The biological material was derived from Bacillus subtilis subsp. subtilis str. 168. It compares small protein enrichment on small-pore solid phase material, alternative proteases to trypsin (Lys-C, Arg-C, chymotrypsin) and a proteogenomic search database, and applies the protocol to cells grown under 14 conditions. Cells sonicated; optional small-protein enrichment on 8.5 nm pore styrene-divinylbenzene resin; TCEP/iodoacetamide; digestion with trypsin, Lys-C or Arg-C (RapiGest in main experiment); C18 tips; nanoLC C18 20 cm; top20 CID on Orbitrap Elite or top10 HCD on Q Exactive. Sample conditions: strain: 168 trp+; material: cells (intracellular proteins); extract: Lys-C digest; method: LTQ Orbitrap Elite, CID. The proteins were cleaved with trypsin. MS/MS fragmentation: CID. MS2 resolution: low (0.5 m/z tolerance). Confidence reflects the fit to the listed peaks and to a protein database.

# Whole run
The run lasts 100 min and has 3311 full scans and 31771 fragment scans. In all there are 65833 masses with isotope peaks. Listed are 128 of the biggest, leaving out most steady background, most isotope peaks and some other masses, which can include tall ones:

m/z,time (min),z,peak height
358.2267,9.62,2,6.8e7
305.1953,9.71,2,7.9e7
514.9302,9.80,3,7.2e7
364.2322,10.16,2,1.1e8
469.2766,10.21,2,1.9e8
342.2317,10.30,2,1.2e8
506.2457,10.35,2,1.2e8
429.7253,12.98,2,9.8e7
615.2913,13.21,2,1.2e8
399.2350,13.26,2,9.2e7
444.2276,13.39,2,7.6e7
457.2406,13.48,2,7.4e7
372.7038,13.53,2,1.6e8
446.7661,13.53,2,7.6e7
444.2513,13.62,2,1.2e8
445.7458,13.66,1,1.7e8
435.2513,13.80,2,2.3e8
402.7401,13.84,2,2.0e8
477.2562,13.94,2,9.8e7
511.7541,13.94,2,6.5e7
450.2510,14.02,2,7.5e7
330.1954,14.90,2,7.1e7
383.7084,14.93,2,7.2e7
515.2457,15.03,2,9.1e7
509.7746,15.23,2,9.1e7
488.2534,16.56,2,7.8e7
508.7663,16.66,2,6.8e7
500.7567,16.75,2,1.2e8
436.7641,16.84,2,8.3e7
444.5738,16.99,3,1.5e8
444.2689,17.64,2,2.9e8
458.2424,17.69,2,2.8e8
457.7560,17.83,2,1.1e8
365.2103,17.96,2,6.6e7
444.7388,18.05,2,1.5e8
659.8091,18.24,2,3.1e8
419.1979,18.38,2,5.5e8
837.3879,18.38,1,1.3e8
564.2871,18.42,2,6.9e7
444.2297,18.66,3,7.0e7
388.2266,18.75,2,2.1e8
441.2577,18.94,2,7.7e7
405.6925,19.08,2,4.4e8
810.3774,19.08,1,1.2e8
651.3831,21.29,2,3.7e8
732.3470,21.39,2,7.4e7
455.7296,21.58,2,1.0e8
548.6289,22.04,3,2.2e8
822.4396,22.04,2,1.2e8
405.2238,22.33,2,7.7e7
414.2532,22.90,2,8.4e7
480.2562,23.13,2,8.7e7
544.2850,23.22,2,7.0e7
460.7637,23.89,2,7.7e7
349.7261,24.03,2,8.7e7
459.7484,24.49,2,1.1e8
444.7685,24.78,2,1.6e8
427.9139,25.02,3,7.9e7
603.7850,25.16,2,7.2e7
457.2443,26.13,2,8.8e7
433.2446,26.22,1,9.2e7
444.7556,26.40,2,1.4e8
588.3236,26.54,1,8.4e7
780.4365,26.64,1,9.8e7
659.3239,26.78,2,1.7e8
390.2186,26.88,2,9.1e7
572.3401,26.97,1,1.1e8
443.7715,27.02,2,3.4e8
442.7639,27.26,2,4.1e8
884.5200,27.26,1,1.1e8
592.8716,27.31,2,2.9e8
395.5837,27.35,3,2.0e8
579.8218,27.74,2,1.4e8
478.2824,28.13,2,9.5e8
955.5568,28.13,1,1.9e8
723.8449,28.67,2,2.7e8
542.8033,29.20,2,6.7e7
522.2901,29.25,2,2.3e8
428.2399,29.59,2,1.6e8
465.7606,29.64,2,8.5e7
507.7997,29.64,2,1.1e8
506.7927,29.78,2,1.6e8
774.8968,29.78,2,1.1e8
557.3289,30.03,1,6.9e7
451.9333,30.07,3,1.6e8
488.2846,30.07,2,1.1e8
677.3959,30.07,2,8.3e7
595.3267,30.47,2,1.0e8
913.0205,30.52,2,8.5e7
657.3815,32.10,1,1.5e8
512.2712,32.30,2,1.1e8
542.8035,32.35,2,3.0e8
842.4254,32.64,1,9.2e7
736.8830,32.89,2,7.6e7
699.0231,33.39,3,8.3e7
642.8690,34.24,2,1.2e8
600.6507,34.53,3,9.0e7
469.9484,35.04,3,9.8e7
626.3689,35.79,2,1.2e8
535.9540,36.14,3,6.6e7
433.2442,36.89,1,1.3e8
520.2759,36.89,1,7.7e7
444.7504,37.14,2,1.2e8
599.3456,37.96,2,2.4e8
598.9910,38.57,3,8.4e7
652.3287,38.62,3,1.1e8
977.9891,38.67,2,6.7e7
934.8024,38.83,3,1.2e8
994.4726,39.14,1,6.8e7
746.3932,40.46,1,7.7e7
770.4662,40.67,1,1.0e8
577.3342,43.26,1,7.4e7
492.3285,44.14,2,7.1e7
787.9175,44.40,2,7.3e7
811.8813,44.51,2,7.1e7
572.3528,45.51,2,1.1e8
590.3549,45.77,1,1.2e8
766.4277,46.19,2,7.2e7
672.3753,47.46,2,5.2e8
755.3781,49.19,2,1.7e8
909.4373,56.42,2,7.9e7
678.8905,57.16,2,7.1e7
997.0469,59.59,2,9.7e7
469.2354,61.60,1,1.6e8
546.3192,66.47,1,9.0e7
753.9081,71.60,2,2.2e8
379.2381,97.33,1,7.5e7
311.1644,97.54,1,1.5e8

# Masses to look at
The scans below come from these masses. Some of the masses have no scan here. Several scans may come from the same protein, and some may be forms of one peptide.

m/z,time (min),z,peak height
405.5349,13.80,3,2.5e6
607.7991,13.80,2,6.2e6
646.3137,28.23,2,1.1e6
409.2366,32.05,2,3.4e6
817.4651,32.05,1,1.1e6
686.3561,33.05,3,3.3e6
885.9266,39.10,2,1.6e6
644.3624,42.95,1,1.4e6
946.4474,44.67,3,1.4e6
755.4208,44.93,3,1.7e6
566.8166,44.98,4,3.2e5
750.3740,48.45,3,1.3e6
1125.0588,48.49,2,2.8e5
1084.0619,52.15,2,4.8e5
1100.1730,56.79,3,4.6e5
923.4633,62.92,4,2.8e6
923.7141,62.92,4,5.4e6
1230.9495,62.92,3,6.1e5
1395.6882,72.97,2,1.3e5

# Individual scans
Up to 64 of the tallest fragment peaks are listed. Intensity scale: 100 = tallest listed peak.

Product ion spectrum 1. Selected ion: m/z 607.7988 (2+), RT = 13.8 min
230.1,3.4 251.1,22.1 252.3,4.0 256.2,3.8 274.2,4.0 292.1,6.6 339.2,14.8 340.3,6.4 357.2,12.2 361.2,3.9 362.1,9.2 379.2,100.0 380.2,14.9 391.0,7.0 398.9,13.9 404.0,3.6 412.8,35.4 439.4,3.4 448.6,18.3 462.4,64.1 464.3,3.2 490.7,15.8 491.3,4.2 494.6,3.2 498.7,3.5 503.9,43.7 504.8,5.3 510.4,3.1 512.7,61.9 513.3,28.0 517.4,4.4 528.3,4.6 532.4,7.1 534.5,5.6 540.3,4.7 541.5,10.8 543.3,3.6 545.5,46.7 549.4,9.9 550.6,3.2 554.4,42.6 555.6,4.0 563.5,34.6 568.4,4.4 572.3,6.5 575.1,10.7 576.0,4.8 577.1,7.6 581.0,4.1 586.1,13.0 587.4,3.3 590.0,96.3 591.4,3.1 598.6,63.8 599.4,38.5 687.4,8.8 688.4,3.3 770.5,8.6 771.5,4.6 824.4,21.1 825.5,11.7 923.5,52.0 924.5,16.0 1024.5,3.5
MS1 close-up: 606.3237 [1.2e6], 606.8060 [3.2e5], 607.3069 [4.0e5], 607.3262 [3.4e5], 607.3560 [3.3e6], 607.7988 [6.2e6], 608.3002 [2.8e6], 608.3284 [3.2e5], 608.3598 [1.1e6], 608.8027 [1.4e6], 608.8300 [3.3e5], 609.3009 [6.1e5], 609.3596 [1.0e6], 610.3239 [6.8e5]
Putative peptide: NWRETHVTTA - high
Protein: Phosphoribosylformylglycinamidine synthase subunit PurQ (purQ, P12041)
Explained peaks:
292.1 y3 +TTA
528.3 y5 +HV
586.1 b4
687.4 b5 +T
824.4 b6 +H
412.8 b6^2+
923.5 b7 +V
462.4 b7^2+
1024.5 b8 +T
512.7 b8^2+
563.5 b9^2+ +T
274.2 y3-H2O
568.4 b4-H2O
598.6 p-H2O^2+
688.4 b5 M+1
825.5 b6 M+1
924.5 b7 M+1

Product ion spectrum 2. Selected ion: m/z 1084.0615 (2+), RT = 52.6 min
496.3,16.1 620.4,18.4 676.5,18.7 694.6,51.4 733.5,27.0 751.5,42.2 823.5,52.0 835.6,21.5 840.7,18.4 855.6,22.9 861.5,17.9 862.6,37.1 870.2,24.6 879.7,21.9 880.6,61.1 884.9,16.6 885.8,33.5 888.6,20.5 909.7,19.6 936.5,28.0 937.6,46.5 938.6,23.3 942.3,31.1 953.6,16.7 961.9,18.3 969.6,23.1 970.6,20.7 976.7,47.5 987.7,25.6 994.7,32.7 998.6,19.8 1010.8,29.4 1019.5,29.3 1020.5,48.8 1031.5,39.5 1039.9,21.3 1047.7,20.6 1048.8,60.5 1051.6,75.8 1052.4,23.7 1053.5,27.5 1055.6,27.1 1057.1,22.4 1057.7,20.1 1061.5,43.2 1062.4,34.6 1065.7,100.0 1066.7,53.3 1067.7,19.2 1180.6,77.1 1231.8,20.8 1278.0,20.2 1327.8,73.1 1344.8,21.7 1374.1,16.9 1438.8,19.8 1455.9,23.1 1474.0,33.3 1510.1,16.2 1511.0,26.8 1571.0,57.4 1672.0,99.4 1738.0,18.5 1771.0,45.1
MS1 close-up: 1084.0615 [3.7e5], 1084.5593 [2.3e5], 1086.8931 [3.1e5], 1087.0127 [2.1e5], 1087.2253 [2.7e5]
Putative peptide: IAVLVTDQFEDIEYTSPVK - high
Protein: Putative cysteine protease YraA (yraA, O06006)
Explained peaks:
694.6 y6
823.5 y7 +E
1051.6 y9 +DI
1180.6 y10 +E
1327.8 y11 +F
1571.0 y13 +DQ
1672.0 y14 +T
1771.0 y15 +V
840.7 b8
987.7 b9 +F
1231.8 b11 +ED
1344.8 b12 +I
1474.0 b13 +E
1738.0 b15 +YT
676.5 y6-H2O
1438.8 y12-NH3
1455.9 y12 or b13-H2O
1052.4 y9 M+1

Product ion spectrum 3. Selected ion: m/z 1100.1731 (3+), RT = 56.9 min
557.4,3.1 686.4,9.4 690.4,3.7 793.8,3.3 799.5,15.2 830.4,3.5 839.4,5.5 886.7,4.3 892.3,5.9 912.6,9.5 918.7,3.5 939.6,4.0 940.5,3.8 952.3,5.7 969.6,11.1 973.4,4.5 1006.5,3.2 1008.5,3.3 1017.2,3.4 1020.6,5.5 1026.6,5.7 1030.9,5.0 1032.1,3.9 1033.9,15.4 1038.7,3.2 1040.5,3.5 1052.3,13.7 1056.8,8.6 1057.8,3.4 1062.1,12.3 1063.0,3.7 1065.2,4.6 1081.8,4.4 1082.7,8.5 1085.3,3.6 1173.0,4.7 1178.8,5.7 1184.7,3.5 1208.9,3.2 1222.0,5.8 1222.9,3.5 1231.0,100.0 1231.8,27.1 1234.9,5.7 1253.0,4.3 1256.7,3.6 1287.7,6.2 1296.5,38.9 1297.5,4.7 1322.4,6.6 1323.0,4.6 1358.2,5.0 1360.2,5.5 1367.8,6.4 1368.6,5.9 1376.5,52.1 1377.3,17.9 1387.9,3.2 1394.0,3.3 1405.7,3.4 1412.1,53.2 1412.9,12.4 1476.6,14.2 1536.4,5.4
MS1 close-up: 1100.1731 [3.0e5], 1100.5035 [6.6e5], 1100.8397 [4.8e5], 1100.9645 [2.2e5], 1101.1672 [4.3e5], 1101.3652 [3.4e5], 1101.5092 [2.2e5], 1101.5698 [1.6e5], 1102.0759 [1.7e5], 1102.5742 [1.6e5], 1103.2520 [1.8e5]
Putative peptide: EAFEAC(+57.02)MPIFSLMGENIQYQGPAGSGQHTK - fairly high
Protein: Uncharacterized oxidoreductase YkwC (ykwC, O34948)
Explained peaks:
939.6 y10
886.7 y17^2+
1008.5 y19^2+ +LM
1052.3 y20^2+ +S
1231.0 y23^2+ +PIF
1296.5 y24^2+ +M
1376.5 y25^2+ +C(+57.02)
1412.1 y26^2+ +A
1476.6 y27^2+ +E
1033.9 y28^3+ +F
839.4 b7

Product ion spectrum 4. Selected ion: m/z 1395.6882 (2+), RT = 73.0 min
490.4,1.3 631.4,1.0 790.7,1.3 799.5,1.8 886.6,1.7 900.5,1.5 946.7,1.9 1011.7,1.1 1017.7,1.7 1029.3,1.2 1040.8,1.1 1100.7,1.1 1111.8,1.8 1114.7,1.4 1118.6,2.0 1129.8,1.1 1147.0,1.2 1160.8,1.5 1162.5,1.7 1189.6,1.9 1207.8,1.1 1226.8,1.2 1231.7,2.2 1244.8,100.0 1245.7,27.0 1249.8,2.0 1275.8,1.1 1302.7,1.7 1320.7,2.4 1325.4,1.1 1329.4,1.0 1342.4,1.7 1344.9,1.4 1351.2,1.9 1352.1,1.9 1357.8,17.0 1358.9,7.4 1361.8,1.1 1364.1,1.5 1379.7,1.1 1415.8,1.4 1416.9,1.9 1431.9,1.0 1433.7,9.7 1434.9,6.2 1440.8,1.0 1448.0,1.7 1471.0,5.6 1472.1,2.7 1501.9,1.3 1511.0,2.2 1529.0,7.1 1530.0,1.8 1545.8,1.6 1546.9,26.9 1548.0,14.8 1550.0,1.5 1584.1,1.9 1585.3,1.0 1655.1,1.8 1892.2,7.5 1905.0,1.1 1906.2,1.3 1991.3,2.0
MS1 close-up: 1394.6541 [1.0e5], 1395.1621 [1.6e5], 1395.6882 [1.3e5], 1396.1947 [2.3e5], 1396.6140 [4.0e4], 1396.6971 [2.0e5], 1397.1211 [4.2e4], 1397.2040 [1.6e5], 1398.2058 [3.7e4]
Putative peptide: AISDVDASDFDALLIPGGFSPDLLRAD - fairly high
Protein: Putative cysteine protease YraA (yraA, O06006)
Explained peaks:
1244.8 y12
1357.8 y13 +I
1471.0 y14 +L
1320.7 b13
1433.7 b14 +L
1546.9 b15 +I
1905.0 b19
1529.0 b15-H2O
1245.7 y12 M+1
1358.9 y13 M+1
1434.9 b14 M+1
1472.1 y14 M+1
1530.0 b15-H2O M+1
1548.0 b15 M+1
1906.2 b19 M+1

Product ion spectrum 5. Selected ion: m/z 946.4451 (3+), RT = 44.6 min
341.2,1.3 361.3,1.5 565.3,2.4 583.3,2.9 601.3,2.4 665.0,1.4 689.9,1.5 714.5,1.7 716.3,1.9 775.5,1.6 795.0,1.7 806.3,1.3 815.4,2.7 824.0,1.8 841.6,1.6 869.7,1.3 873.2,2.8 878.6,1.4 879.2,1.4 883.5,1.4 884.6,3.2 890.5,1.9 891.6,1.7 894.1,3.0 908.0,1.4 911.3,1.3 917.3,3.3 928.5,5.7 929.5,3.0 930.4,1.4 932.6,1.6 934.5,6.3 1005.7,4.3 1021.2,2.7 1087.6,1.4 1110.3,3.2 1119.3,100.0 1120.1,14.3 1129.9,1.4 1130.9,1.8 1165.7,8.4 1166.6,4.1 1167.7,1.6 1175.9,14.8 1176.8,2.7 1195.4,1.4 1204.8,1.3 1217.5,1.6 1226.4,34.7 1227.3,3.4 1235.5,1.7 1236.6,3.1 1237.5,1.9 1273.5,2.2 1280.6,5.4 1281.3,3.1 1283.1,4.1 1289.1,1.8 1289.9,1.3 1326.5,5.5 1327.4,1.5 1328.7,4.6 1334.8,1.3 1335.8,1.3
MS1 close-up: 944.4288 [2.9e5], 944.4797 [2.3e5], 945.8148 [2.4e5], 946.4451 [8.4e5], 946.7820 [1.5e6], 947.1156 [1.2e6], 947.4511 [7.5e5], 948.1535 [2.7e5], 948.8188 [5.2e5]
Putative peptide: GESITIPVAHGEGNFYC(+57.02)DDETLATLK - high
Protein: Phosphoribosylformylglycinamidine synthase subunit PurQ (purQ, P12041)
Explained peaks:
1165.7 y10
1328.7 y11 +Y
1021.2 y18^2+
1119.3 y20^2+ +PV
1175.9 y21^2+ +I
1226.4 y22^2+ +T
1283.1 y23^2+ +I
1326.5 y24^2+ +S
884.6 y24^3+
601.3 b6
1110.3 y20-H2O^2+
1166.6 y10 M+1

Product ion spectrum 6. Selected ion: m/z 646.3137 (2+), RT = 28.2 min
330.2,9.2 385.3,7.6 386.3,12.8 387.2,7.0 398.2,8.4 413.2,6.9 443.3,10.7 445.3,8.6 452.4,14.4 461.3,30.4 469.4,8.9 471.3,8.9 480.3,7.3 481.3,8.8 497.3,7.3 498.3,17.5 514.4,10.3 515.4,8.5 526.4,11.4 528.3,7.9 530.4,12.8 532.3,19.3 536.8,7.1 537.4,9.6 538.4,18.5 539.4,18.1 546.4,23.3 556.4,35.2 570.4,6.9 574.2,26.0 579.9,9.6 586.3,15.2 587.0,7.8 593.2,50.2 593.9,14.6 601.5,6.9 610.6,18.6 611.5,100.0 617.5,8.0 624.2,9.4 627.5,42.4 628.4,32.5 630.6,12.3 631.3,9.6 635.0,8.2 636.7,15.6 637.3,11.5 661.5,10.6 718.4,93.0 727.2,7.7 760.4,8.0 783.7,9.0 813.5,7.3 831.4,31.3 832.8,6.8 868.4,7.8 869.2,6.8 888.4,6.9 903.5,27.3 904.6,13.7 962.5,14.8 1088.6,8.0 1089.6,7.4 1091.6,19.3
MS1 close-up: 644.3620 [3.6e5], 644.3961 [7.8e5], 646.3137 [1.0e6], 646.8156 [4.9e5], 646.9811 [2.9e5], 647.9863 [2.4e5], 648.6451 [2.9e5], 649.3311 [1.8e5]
Putative peptide: SIEMIGEAGGAEK - high
Protein: Uncharacterized ABC transporter substrate-binding lipoprotein YvrC (yvrC, O34805)
Explained peaks:
532.3 y6
661.5 y7 +E
718.4 y8 +G
831.4 y9 +I
962.5 y10 +M
1091.6 y11 +E
330.2 b3 +SIE
574.2 b5 +MI
760.4 b7 +GE
888.4 b9 +AG
386.3 y4-H2O
556.4 b5-H2O
443.3 b4-H2O or y5-H2O
461.3 y5 or b4
546.4 a5 or y11^2+
637.3 p-H2O^2+

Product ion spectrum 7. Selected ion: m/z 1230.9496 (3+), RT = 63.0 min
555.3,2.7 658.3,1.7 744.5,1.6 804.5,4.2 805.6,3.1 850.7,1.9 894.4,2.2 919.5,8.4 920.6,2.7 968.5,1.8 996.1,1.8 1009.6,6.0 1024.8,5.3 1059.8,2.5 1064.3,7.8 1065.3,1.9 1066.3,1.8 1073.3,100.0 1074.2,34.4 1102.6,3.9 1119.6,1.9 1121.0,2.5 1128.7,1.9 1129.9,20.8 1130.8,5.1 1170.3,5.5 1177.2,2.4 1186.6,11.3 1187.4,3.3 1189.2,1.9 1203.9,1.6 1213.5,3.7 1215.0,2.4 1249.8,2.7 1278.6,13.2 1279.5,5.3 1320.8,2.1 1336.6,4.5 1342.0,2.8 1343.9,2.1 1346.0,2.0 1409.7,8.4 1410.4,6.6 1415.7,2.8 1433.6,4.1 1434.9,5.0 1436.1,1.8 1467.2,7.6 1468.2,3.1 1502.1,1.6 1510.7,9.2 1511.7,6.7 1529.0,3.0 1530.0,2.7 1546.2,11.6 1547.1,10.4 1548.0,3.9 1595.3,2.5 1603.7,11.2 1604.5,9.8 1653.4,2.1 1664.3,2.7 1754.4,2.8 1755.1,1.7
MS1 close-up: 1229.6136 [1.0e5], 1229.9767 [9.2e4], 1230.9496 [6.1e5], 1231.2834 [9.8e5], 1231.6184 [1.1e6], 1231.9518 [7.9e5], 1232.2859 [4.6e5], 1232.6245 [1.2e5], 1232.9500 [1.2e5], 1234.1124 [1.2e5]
Putative peptide: AISDVDASDFDALLIPGGFSPDLLRADDRPGEFAK - high
Protein: Putative cysteine protease YraA (yraA, O06006)
Explained peaks:
804.5 y7
919.5 y8 +D
1024.8 y19^2+
1073.3 y20^2+ +P
1129.9 y21^2+ +I
1278.6 y24^2+ +ALL
1409.7 y26^2+ +FD
1510.7 y28^2+ +SD
1546.2 y29^2+ +A
1603.7 y30^2+ +D
1433.6 b14
1415.7 b14-H2O
920.6 y8 M+1

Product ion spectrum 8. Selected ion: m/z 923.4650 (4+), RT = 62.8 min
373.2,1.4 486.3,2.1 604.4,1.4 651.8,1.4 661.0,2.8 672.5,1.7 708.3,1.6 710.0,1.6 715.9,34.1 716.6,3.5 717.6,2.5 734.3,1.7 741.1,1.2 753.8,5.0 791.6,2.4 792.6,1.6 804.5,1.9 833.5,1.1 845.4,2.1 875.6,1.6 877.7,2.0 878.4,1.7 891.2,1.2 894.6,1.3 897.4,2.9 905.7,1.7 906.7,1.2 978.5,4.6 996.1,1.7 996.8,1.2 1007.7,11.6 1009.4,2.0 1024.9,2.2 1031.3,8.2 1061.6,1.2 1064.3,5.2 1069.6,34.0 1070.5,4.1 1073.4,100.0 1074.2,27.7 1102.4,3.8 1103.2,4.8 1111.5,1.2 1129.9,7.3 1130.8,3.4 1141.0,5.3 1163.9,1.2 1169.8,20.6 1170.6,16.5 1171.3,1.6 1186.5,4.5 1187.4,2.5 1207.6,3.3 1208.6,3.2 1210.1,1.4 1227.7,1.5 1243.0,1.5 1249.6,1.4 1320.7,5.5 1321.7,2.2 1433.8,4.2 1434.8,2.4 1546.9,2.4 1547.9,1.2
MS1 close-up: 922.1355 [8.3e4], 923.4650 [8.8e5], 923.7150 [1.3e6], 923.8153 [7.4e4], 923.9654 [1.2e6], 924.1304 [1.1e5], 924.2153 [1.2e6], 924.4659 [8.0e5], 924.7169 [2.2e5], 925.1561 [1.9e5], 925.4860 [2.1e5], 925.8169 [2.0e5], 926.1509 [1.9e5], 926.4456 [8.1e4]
Same neutral mass as scan 7, in a different charge state and at about the same time. Shared peaks include scan 7's b14, y19^2+, y20^2+ and y21^2+.
Putative peptide: AISDVDASDFDALLIPGGFSPDLLRADDRPGEFAK - fairly high
Protein: Putative cysteine protease YraA (yraA, O06006)
Explained peaks:
1024.9 y19^2+
1073.4 y20^2+ +P
715.9 y20^3+
1129.9 y21^2+ +I
753.8 y21^3+
1186.5 y22^2+ +L
978.5 y27^3+
1007.7 y28^3+ +S
1031.3 y29^3+ +A
1069.6 y30^3+ +D
1141.0 y32^3+ +DV
1169.8 y33^3+ +S
486.3 b5
1207.6 b12
1320.7 b13 +L
1433.8 b14 +L
1546.9 b15 +I
1064.3 y20-H2O^2+
1321.7 b13 M+1
1434.8 b14 M+1
1547.9 b15 M+1

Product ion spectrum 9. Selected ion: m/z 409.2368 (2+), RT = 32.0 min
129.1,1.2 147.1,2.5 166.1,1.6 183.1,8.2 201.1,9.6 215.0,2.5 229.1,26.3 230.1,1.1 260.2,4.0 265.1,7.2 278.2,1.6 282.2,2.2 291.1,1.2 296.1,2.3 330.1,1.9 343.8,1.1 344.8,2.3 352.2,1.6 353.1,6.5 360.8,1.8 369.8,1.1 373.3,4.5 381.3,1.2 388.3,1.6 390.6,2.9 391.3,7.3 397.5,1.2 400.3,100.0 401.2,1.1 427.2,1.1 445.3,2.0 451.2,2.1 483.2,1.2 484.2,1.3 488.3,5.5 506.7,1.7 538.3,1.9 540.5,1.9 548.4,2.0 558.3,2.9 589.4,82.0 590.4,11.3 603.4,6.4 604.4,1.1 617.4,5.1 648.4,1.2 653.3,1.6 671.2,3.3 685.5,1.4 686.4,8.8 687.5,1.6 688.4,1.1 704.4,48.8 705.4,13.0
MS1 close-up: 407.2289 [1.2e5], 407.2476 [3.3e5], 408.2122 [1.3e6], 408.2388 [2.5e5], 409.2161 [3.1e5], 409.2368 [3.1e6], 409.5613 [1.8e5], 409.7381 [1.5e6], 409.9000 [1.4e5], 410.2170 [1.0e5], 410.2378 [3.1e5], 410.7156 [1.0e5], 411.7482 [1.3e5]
Putative peptide: IDTDLLK - high
Protein: Putative cysteine protease YraA (yraA, O06006)
Explained peaks:
147.1 y1 +K
260.2 y2 +L
373.3 y3 +L
488.3 y4 +D
589.4 y5 +T
704.4 y6 +D
229.1 b2 +ID
445.3 b4 +TD
558.3 b5 +L
671.2 b6 +L
686.4 y6-H2O
201.1 a2
400.3 p-H2O^2+
590.4 y5 M+1
687.5 y6-H2O M+1
705.4 y6 M+1

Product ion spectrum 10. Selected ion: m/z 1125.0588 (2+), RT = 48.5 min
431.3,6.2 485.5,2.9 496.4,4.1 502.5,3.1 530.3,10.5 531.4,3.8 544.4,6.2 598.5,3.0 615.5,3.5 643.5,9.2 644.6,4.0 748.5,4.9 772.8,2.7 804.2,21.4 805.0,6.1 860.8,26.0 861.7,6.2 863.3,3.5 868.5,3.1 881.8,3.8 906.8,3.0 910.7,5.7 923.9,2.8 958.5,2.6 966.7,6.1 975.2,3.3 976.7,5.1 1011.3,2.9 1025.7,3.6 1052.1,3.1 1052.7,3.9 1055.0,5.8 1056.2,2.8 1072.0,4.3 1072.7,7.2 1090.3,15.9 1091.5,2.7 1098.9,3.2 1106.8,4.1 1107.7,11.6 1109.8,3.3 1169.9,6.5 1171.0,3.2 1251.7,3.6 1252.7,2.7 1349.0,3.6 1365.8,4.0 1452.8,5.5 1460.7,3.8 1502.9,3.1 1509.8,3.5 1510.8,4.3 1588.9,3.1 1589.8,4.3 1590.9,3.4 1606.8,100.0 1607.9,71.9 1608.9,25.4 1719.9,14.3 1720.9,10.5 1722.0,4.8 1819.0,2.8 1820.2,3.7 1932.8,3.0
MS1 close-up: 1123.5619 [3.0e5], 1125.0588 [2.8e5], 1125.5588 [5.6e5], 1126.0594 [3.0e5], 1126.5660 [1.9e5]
Putative peptide: FAVIVLPGSNC(+57.02)DIDMYHAVK - high
Protein: Phosphoribosylformylglycinamidine synthase subunit PurQ (purQ, P12041)
Explained peaks:
748.5 y6
976.7 y8 +ID
1251.7 y10 +C(+57.02)D
1365.8 y11 +N
1452.8 y12 +S
1509.8 y13 +G
1606.8 y14 +P
804.2 y14^2+
1719.9 y15 +L
860.8 y15^2+
1819.0 y16 +V
966.7 y17^2+ +I
431.3 b4
530.3 b5 +V
643.5 b6 +L
1588.9 y14-H2O
1589.8 y14-NH3
502.5 a5
615.5 a6
531.4 b5 M+1
644.6 b6 M+1
1252.7 y10 M+1
1590.9 y14-NH3 M+1
1607.9 y14 M+1
1720.9 y15 M+1
1820.2 y16 M+1

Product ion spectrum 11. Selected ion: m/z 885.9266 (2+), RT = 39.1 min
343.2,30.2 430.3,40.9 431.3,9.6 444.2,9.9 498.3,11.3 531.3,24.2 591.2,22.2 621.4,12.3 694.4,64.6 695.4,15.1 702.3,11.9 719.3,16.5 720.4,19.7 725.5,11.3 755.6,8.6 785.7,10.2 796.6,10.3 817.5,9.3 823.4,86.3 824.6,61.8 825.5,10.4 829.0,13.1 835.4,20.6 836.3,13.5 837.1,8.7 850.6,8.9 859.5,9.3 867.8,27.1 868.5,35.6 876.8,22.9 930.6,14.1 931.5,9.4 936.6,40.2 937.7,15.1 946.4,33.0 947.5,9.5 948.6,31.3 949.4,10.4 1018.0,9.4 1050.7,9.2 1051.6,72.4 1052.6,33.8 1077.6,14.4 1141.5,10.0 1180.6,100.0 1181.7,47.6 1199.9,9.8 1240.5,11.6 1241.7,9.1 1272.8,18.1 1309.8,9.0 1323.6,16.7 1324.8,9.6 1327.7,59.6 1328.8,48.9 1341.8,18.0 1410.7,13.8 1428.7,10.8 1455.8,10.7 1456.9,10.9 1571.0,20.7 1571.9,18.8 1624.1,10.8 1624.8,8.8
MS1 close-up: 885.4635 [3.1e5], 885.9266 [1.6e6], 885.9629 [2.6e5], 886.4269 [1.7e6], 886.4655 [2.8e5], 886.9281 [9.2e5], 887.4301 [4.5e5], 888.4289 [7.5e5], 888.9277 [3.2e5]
Relative to scan 2, this peptide measures about 396.27 Da lighter. The peaks in common include scan 2's y6, y7, y9, y10 and y11. Shifted by that mass: scan 2's b8 to 444.2 (b4 here), b9 to 591.2 (b5 here), b11 to 835.4 (b7 here), b12 to 948.6 (b8 here), b13 to 1077.6 (b9 here).
Putative peptide: VTDQFEDIEYTSPVK - high
Protein: Putative cysteine protease YraA (yraA, O06006)
Explained peaks:
343.2 y3 +PVK
430.3 y4 +S
531.3 y5 +T
694.4 y6 +Y
823.4 y7 +E
936.6 y8 +I
1051.6 y9 +D
1180.6 y10 +E
1327.7 y11 +F
1455.8 y12 +Q
444.2 b4
591.2 b5 +F
720.4 b6 +E
835.4 b7 +D
948.6 b8 +I
1077.6 b9 +E
1240.5 b10 +Y
1428.7 b12 +TS
702.3 b6-H2O
817.5 b7-H2O
1323.6 b11-H2O
1410.7 b12-H2O
876.8 p-H2O^2+
431.3 y4 M+1
695.4 y6 M+1
836.3 b7 M+1
937.7 y8 M+1
949.4 b8 M+1
1052.6 y9 M+1
1181.7 y10 M+1
1241.7 b10 M+1
1324.8 b11-H2O M+1
1328.8 y11 M+1
1456.9 y12 M+1

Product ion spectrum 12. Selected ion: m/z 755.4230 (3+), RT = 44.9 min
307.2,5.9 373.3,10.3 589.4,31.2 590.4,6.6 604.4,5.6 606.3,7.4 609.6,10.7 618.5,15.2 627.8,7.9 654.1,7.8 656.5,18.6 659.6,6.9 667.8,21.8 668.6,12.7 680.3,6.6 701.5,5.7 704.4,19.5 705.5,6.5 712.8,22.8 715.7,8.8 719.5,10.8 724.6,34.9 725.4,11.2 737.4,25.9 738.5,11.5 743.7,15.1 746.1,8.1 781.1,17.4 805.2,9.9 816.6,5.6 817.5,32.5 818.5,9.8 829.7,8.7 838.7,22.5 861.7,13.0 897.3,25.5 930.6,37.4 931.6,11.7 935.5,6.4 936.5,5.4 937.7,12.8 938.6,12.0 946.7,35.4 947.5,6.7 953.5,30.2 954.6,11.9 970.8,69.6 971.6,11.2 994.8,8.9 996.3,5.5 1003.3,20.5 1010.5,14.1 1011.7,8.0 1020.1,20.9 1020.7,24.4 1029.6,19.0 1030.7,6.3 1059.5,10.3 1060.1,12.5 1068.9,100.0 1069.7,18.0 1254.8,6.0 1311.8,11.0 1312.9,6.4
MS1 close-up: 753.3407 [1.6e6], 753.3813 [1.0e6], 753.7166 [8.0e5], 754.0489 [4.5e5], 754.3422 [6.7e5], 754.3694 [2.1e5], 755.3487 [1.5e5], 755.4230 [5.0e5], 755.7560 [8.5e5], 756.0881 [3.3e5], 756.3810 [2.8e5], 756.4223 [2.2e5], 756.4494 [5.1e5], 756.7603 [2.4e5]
Against scan 9, the neutral mass is about 1446.79 Da heavier. Shared peaks include that scan's y3, y5 and y6.
Putative peptide: KPVFAIC(+57.02)HGPQVLIDTDLLK - high
Protein: Putative cysteine protease YraA (yraA, O06006)
Explained peaks:
373.3 y3 +LLK
589.4 y5 +TD
704.4 y6 +D
817.5 y7 +I
930.6 y8 +L
1029.6 y9 +V
1254.8 y11 +PQ
627.8 y11^2+
1311.8 y12 +G
805.2 y14^2+ +C(+57.02)H
861.7 y15^2+ +I
897.3 y16^2+ +A
970.8 y17^2+ +F
1020.1 y18^2+ +V
1068.9 y19^2+ +P
712.8 y19^3+
816.6 b7
953.5 b8 +H
1010.5 b9 +G
618.5 b11^2+ +PQ
667.8 b12^2+ +V
724.6 b13^2+ +L
781.1 b14^2+ +I
838.7 b15^2+ +D
946.7 b17^2+ +TD
1003.3 b18^2+ +L
307.2 b3-H2O
935.5 b8-H2O
609.6 b11-H2O^2+
829.7 b15-H2O^2+
937.7 b17-H2O^2+
656.5 y12^2+ or b6
1059.5 b19^2+ or y19-H2O^2+
590.4 y5 M+1
705.5 y6 M+1
818.5 y7 M+1
931.6 y8 M+1
954.6 b8 M+1
1030.7 y9 M+1
1312.9 y12 M+1

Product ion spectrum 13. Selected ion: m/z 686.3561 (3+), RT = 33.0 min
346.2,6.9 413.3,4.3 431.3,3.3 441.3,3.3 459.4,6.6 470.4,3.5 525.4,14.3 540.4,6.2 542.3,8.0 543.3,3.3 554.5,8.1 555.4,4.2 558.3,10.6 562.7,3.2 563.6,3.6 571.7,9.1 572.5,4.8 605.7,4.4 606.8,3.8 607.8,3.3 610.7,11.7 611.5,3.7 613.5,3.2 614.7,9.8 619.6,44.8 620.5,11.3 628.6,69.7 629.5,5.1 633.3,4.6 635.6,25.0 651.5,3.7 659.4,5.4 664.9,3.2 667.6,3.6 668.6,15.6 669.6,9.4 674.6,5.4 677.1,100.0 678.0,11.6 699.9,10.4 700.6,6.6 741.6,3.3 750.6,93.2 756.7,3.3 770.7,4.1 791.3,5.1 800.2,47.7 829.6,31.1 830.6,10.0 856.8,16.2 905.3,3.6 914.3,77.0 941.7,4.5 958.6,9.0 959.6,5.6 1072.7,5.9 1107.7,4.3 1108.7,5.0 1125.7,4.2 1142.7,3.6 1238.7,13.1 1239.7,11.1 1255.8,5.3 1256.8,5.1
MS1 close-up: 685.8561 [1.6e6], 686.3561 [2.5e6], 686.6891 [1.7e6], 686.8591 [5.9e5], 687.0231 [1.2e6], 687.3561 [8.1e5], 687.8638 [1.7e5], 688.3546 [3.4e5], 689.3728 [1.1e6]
Putative peptide: TEDLVTEGAQAADTPRLAAK - fairly high
Protein: Uncharacterized oxidoreductase YfjR (yfjR, O34969)
Explained peaks:
756.7 y7
635.6 y13^2+
699.9 y14^2+ +E
800.2 y16^2+ +VT
856.8 y17^2+ +L
914.3 y18^2+ +D
346.2 b3 +TED
459.4 b4 +L
659.4 b6 +VT
651.5 b13^2+
558.3 y5 or b5
571.7 y11^2+ or y17^3+
750.6 y15^2+ or b15^2+

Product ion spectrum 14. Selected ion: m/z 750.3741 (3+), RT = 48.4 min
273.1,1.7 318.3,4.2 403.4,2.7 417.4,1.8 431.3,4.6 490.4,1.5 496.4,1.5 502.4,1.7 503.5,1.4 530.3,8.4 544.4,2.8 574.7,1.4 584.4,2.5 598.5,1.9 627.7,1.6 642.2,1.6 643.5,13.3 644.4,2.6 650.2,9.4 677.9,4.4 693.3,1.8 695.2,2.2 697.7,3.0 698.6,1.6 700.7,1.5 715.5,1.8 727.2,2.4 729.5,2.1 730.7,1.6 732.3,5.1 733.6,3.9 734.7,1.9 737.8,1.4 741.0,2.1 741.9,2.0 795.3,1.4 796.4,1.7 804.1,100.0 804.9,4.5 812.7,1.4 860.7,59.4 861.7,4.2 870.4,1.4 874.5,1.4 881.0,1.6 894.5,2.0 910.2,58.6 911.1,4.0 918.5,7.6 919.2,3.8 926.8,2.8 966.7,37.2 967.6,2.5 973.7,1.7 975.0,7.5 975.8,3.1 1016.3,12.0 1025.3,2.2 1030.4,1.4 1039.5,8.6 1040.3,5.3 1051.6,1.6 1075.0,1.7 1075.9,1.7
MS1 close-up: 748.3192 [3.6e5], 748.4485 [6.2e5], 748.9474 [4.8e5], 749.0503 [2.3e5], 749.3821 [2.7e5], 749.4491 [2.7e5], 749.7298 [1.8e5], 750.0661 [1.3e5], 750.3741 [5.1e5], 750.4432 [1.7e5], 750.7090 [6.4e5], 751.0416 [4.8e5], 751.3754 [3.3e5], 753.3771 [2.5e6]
The same neutral mass as scan 10, at another charge and at about the same time. Shared peaks include scan 10's b4, b5, b6, y14^2+, y15^2+ and y17^2+.
Putative peptide: FAVIVLPGSNC(+57.02)DIDMYHAVK - fairly high
Protein: Phosphoribosylformylglycinamidine synthase subunit PurQ (purQ, P12041)
Explained peaks:
804.1 y14^2+
860.7 y15^2+ +L
910.2 y16^2+ +V
966.7 y17^2+ +I
1016.3 y18^2+ +V
677.9 y18^3+
318.3 b3 +FAV
431.3 b4 +I
530.3 b5 +V
643.5 b6 +L
644.4 b6 M+1

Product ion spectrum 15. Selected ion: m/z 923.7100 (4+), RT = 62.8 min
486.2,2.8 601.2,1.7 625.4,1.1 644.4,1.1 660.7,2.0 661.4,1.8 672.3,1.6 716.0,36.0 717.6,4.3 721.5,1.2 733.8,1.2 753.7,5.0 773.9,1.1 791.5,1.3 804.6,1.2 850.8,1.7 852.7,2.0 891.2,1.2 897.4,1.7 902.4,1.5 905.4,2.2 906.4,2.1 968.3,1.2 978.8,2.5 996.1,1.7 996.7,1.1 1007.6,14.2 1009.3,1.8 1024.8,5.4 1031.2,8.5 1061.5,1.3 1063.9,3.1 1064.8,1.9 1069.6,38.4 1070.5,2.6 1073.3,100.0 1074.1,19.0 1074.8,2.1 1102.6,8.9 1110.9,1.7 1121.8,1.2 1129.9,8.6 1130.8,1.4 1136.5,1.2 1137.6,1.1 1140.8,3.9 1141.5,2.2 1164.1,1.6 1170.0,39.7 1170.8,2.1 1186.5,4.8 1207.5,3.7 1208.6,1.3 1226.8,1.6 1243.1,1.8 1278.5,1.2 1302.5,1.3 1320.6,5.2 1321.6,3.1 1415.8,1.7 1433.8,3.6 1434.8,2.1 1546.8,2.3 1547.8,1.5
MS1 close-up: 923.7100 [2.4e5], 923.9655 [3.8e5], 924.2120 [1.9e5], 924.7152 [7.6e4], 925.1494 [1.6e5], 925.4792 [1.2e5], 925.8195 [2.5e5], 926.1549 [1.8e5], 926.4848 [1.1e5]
Putative peptide: AISDVDASDFDALLIPGGFSPDLLR(+0.98)ADDRPGEFAK - low; else AISDVDASDFDALLIPGGFSPDLLRADDR(+0.98)PGEFAK - very low
Protein: Putative cysteine protease YraA (yraA, O06006), if the peptide is right
Explained peaks under the best match:
1073.3 y20^2+
716.0 y20^3+
1129.9 y21^2+ +I
753.7 y21^3+
978.8 y27^3+
1007.6 y28^3+ +S
1031.2 y29^3+ +A
1069.6 y30^3+ +D
1170.0 y33^3+ +SDV
486.2 b5
1207.5 b12
1320.6 b13 +L
1433.8 b14 +L
1546.8 b15 +I
1102.6 b22^2+
1208.6 b12 M+1
1321.6 b13 M+1
1434.8 b14 M+1
1547.8 b15 M+1

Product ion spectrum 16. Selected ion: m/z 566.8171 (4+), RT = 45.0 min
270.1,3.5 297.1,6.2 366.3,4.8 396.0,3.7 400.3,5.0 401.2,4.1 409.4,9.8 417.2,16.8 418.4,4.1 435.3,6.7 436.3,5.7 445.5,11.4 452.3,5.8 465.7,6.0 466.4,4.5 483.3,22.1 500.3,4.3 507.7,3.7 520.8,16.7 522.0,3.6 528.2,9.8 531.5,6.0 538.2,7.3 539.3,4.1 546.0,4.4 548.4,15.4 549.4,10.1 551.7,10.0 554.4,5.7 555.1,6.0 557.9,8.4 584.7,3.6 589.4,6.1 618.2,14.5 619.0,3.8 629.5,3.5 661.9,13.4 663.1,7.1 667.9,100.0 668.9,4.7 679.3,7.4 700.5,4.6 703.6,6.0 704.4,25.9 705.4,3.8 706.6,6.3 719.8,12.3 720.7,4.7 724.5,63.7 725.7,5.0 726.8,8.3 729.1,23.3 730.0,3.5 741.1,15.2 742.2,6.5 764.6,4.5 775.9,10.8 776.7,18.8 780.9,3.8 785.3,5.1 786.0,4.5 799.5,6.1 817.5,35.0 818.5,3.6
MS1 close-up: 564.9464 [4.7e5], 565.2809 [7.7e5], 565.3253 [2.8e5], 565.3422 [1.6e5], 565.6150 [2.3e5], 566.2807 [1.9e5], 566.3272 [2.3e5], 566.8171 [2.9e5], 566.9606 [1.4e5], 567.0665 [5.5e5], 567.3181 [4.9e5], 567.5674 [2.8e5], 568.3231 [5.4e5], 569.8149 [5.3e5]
The same neutral mass as scan 12, at another charge and at about the same time. Recurring here: that scan's b11^2+, b12^2+, b13^2+, y5, y6 and y7.
Putative peptide: KPVFAIC(+57.02)HGPQVLIDTDLLK - fairly high
Protein: Putative cysteine protease YraA (yraA, O06006)
Explained peaks:
589.4 y5
704.4 y6 +D
817.5 y7 +I
618.2 b11^2+
667.9 b12^2+ +V
724.5 b13^2+ +L
705.4 y6 M+1
818.5 y7 M+1

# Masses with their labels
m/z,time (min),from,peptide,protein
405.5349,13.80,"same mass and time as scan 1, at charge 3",NWRETHVTTA,purQ
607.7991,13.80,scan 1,NWRETHVTTA,purQ
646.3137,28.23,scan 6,SIEMIGEAGGAEK,yvrC
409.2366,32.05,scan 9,IDTDLLK,yraA
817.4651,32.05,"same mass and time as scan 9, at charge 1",IDTDLLK,yraA
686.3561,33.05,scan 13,TEDLVTEGAQAADTPRLAAK,yfjR
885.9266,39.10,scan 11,VTDQFEDIEYTSPVK,yraA
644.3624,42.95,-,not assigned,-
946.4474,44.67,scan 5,GESITIPVAHGEGNFYC(+57.02)DDETLATLK,purQ
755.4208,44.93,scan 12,KPVFAIC(+57.02)HGPQVLIDTDLLK,yraA
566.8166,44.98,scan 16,KPVFAIC(+57.02)HGPQVLIDTDLLK,yraA
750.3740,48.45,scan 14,FAVIVLPGSNC(+57.02)DIDMYHAVK,purQ
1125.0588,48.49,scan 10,FAVIVLPGSNC(+57.02)DIDMYHAVK,purQ
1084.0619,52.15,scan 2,IAVLVTDQFEDIEYTSPVK,yraA
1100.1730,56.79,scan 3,EAFEAC(+57.02)MPIFSLMGENIQYQGPAGSGQHTK,ykwC
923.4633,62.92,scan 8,AISDVDASDFDALLIPGGFSPDLLRADDRPGEFAK,yraA
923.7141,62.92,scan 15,AISDVDASDFDALLIPGGFSPDLLR(+0.98)ADDRPGEFAK (only a guess),"yraA, if the peptide is right"
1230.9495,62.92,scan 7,AISDVDASDFDALLIPGGFSPDLLRADDRPGEFAK,yraA
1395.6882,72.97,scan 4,AISDVDASDFDALLIPGGFSPDLLRAD,yraA

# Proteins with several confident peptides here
- Scans 1, 5, 10 and 14: 3 peptides of Phosphoribosylformylglycinamidine synthase subunit PurQ (purQ, P12041). These scans cover residues 3-22, 133-158 and 218-227 of its 227 residues.
- Scans 2, 4, 7, 8, 9, 11, 12 and 16: 6 peptides of Putative cysteine protease YraA (yraA, O06006). These scans cover residues 5-23, 56-90 and 97-116 of its 169 residues. Scan 15 may belong here too.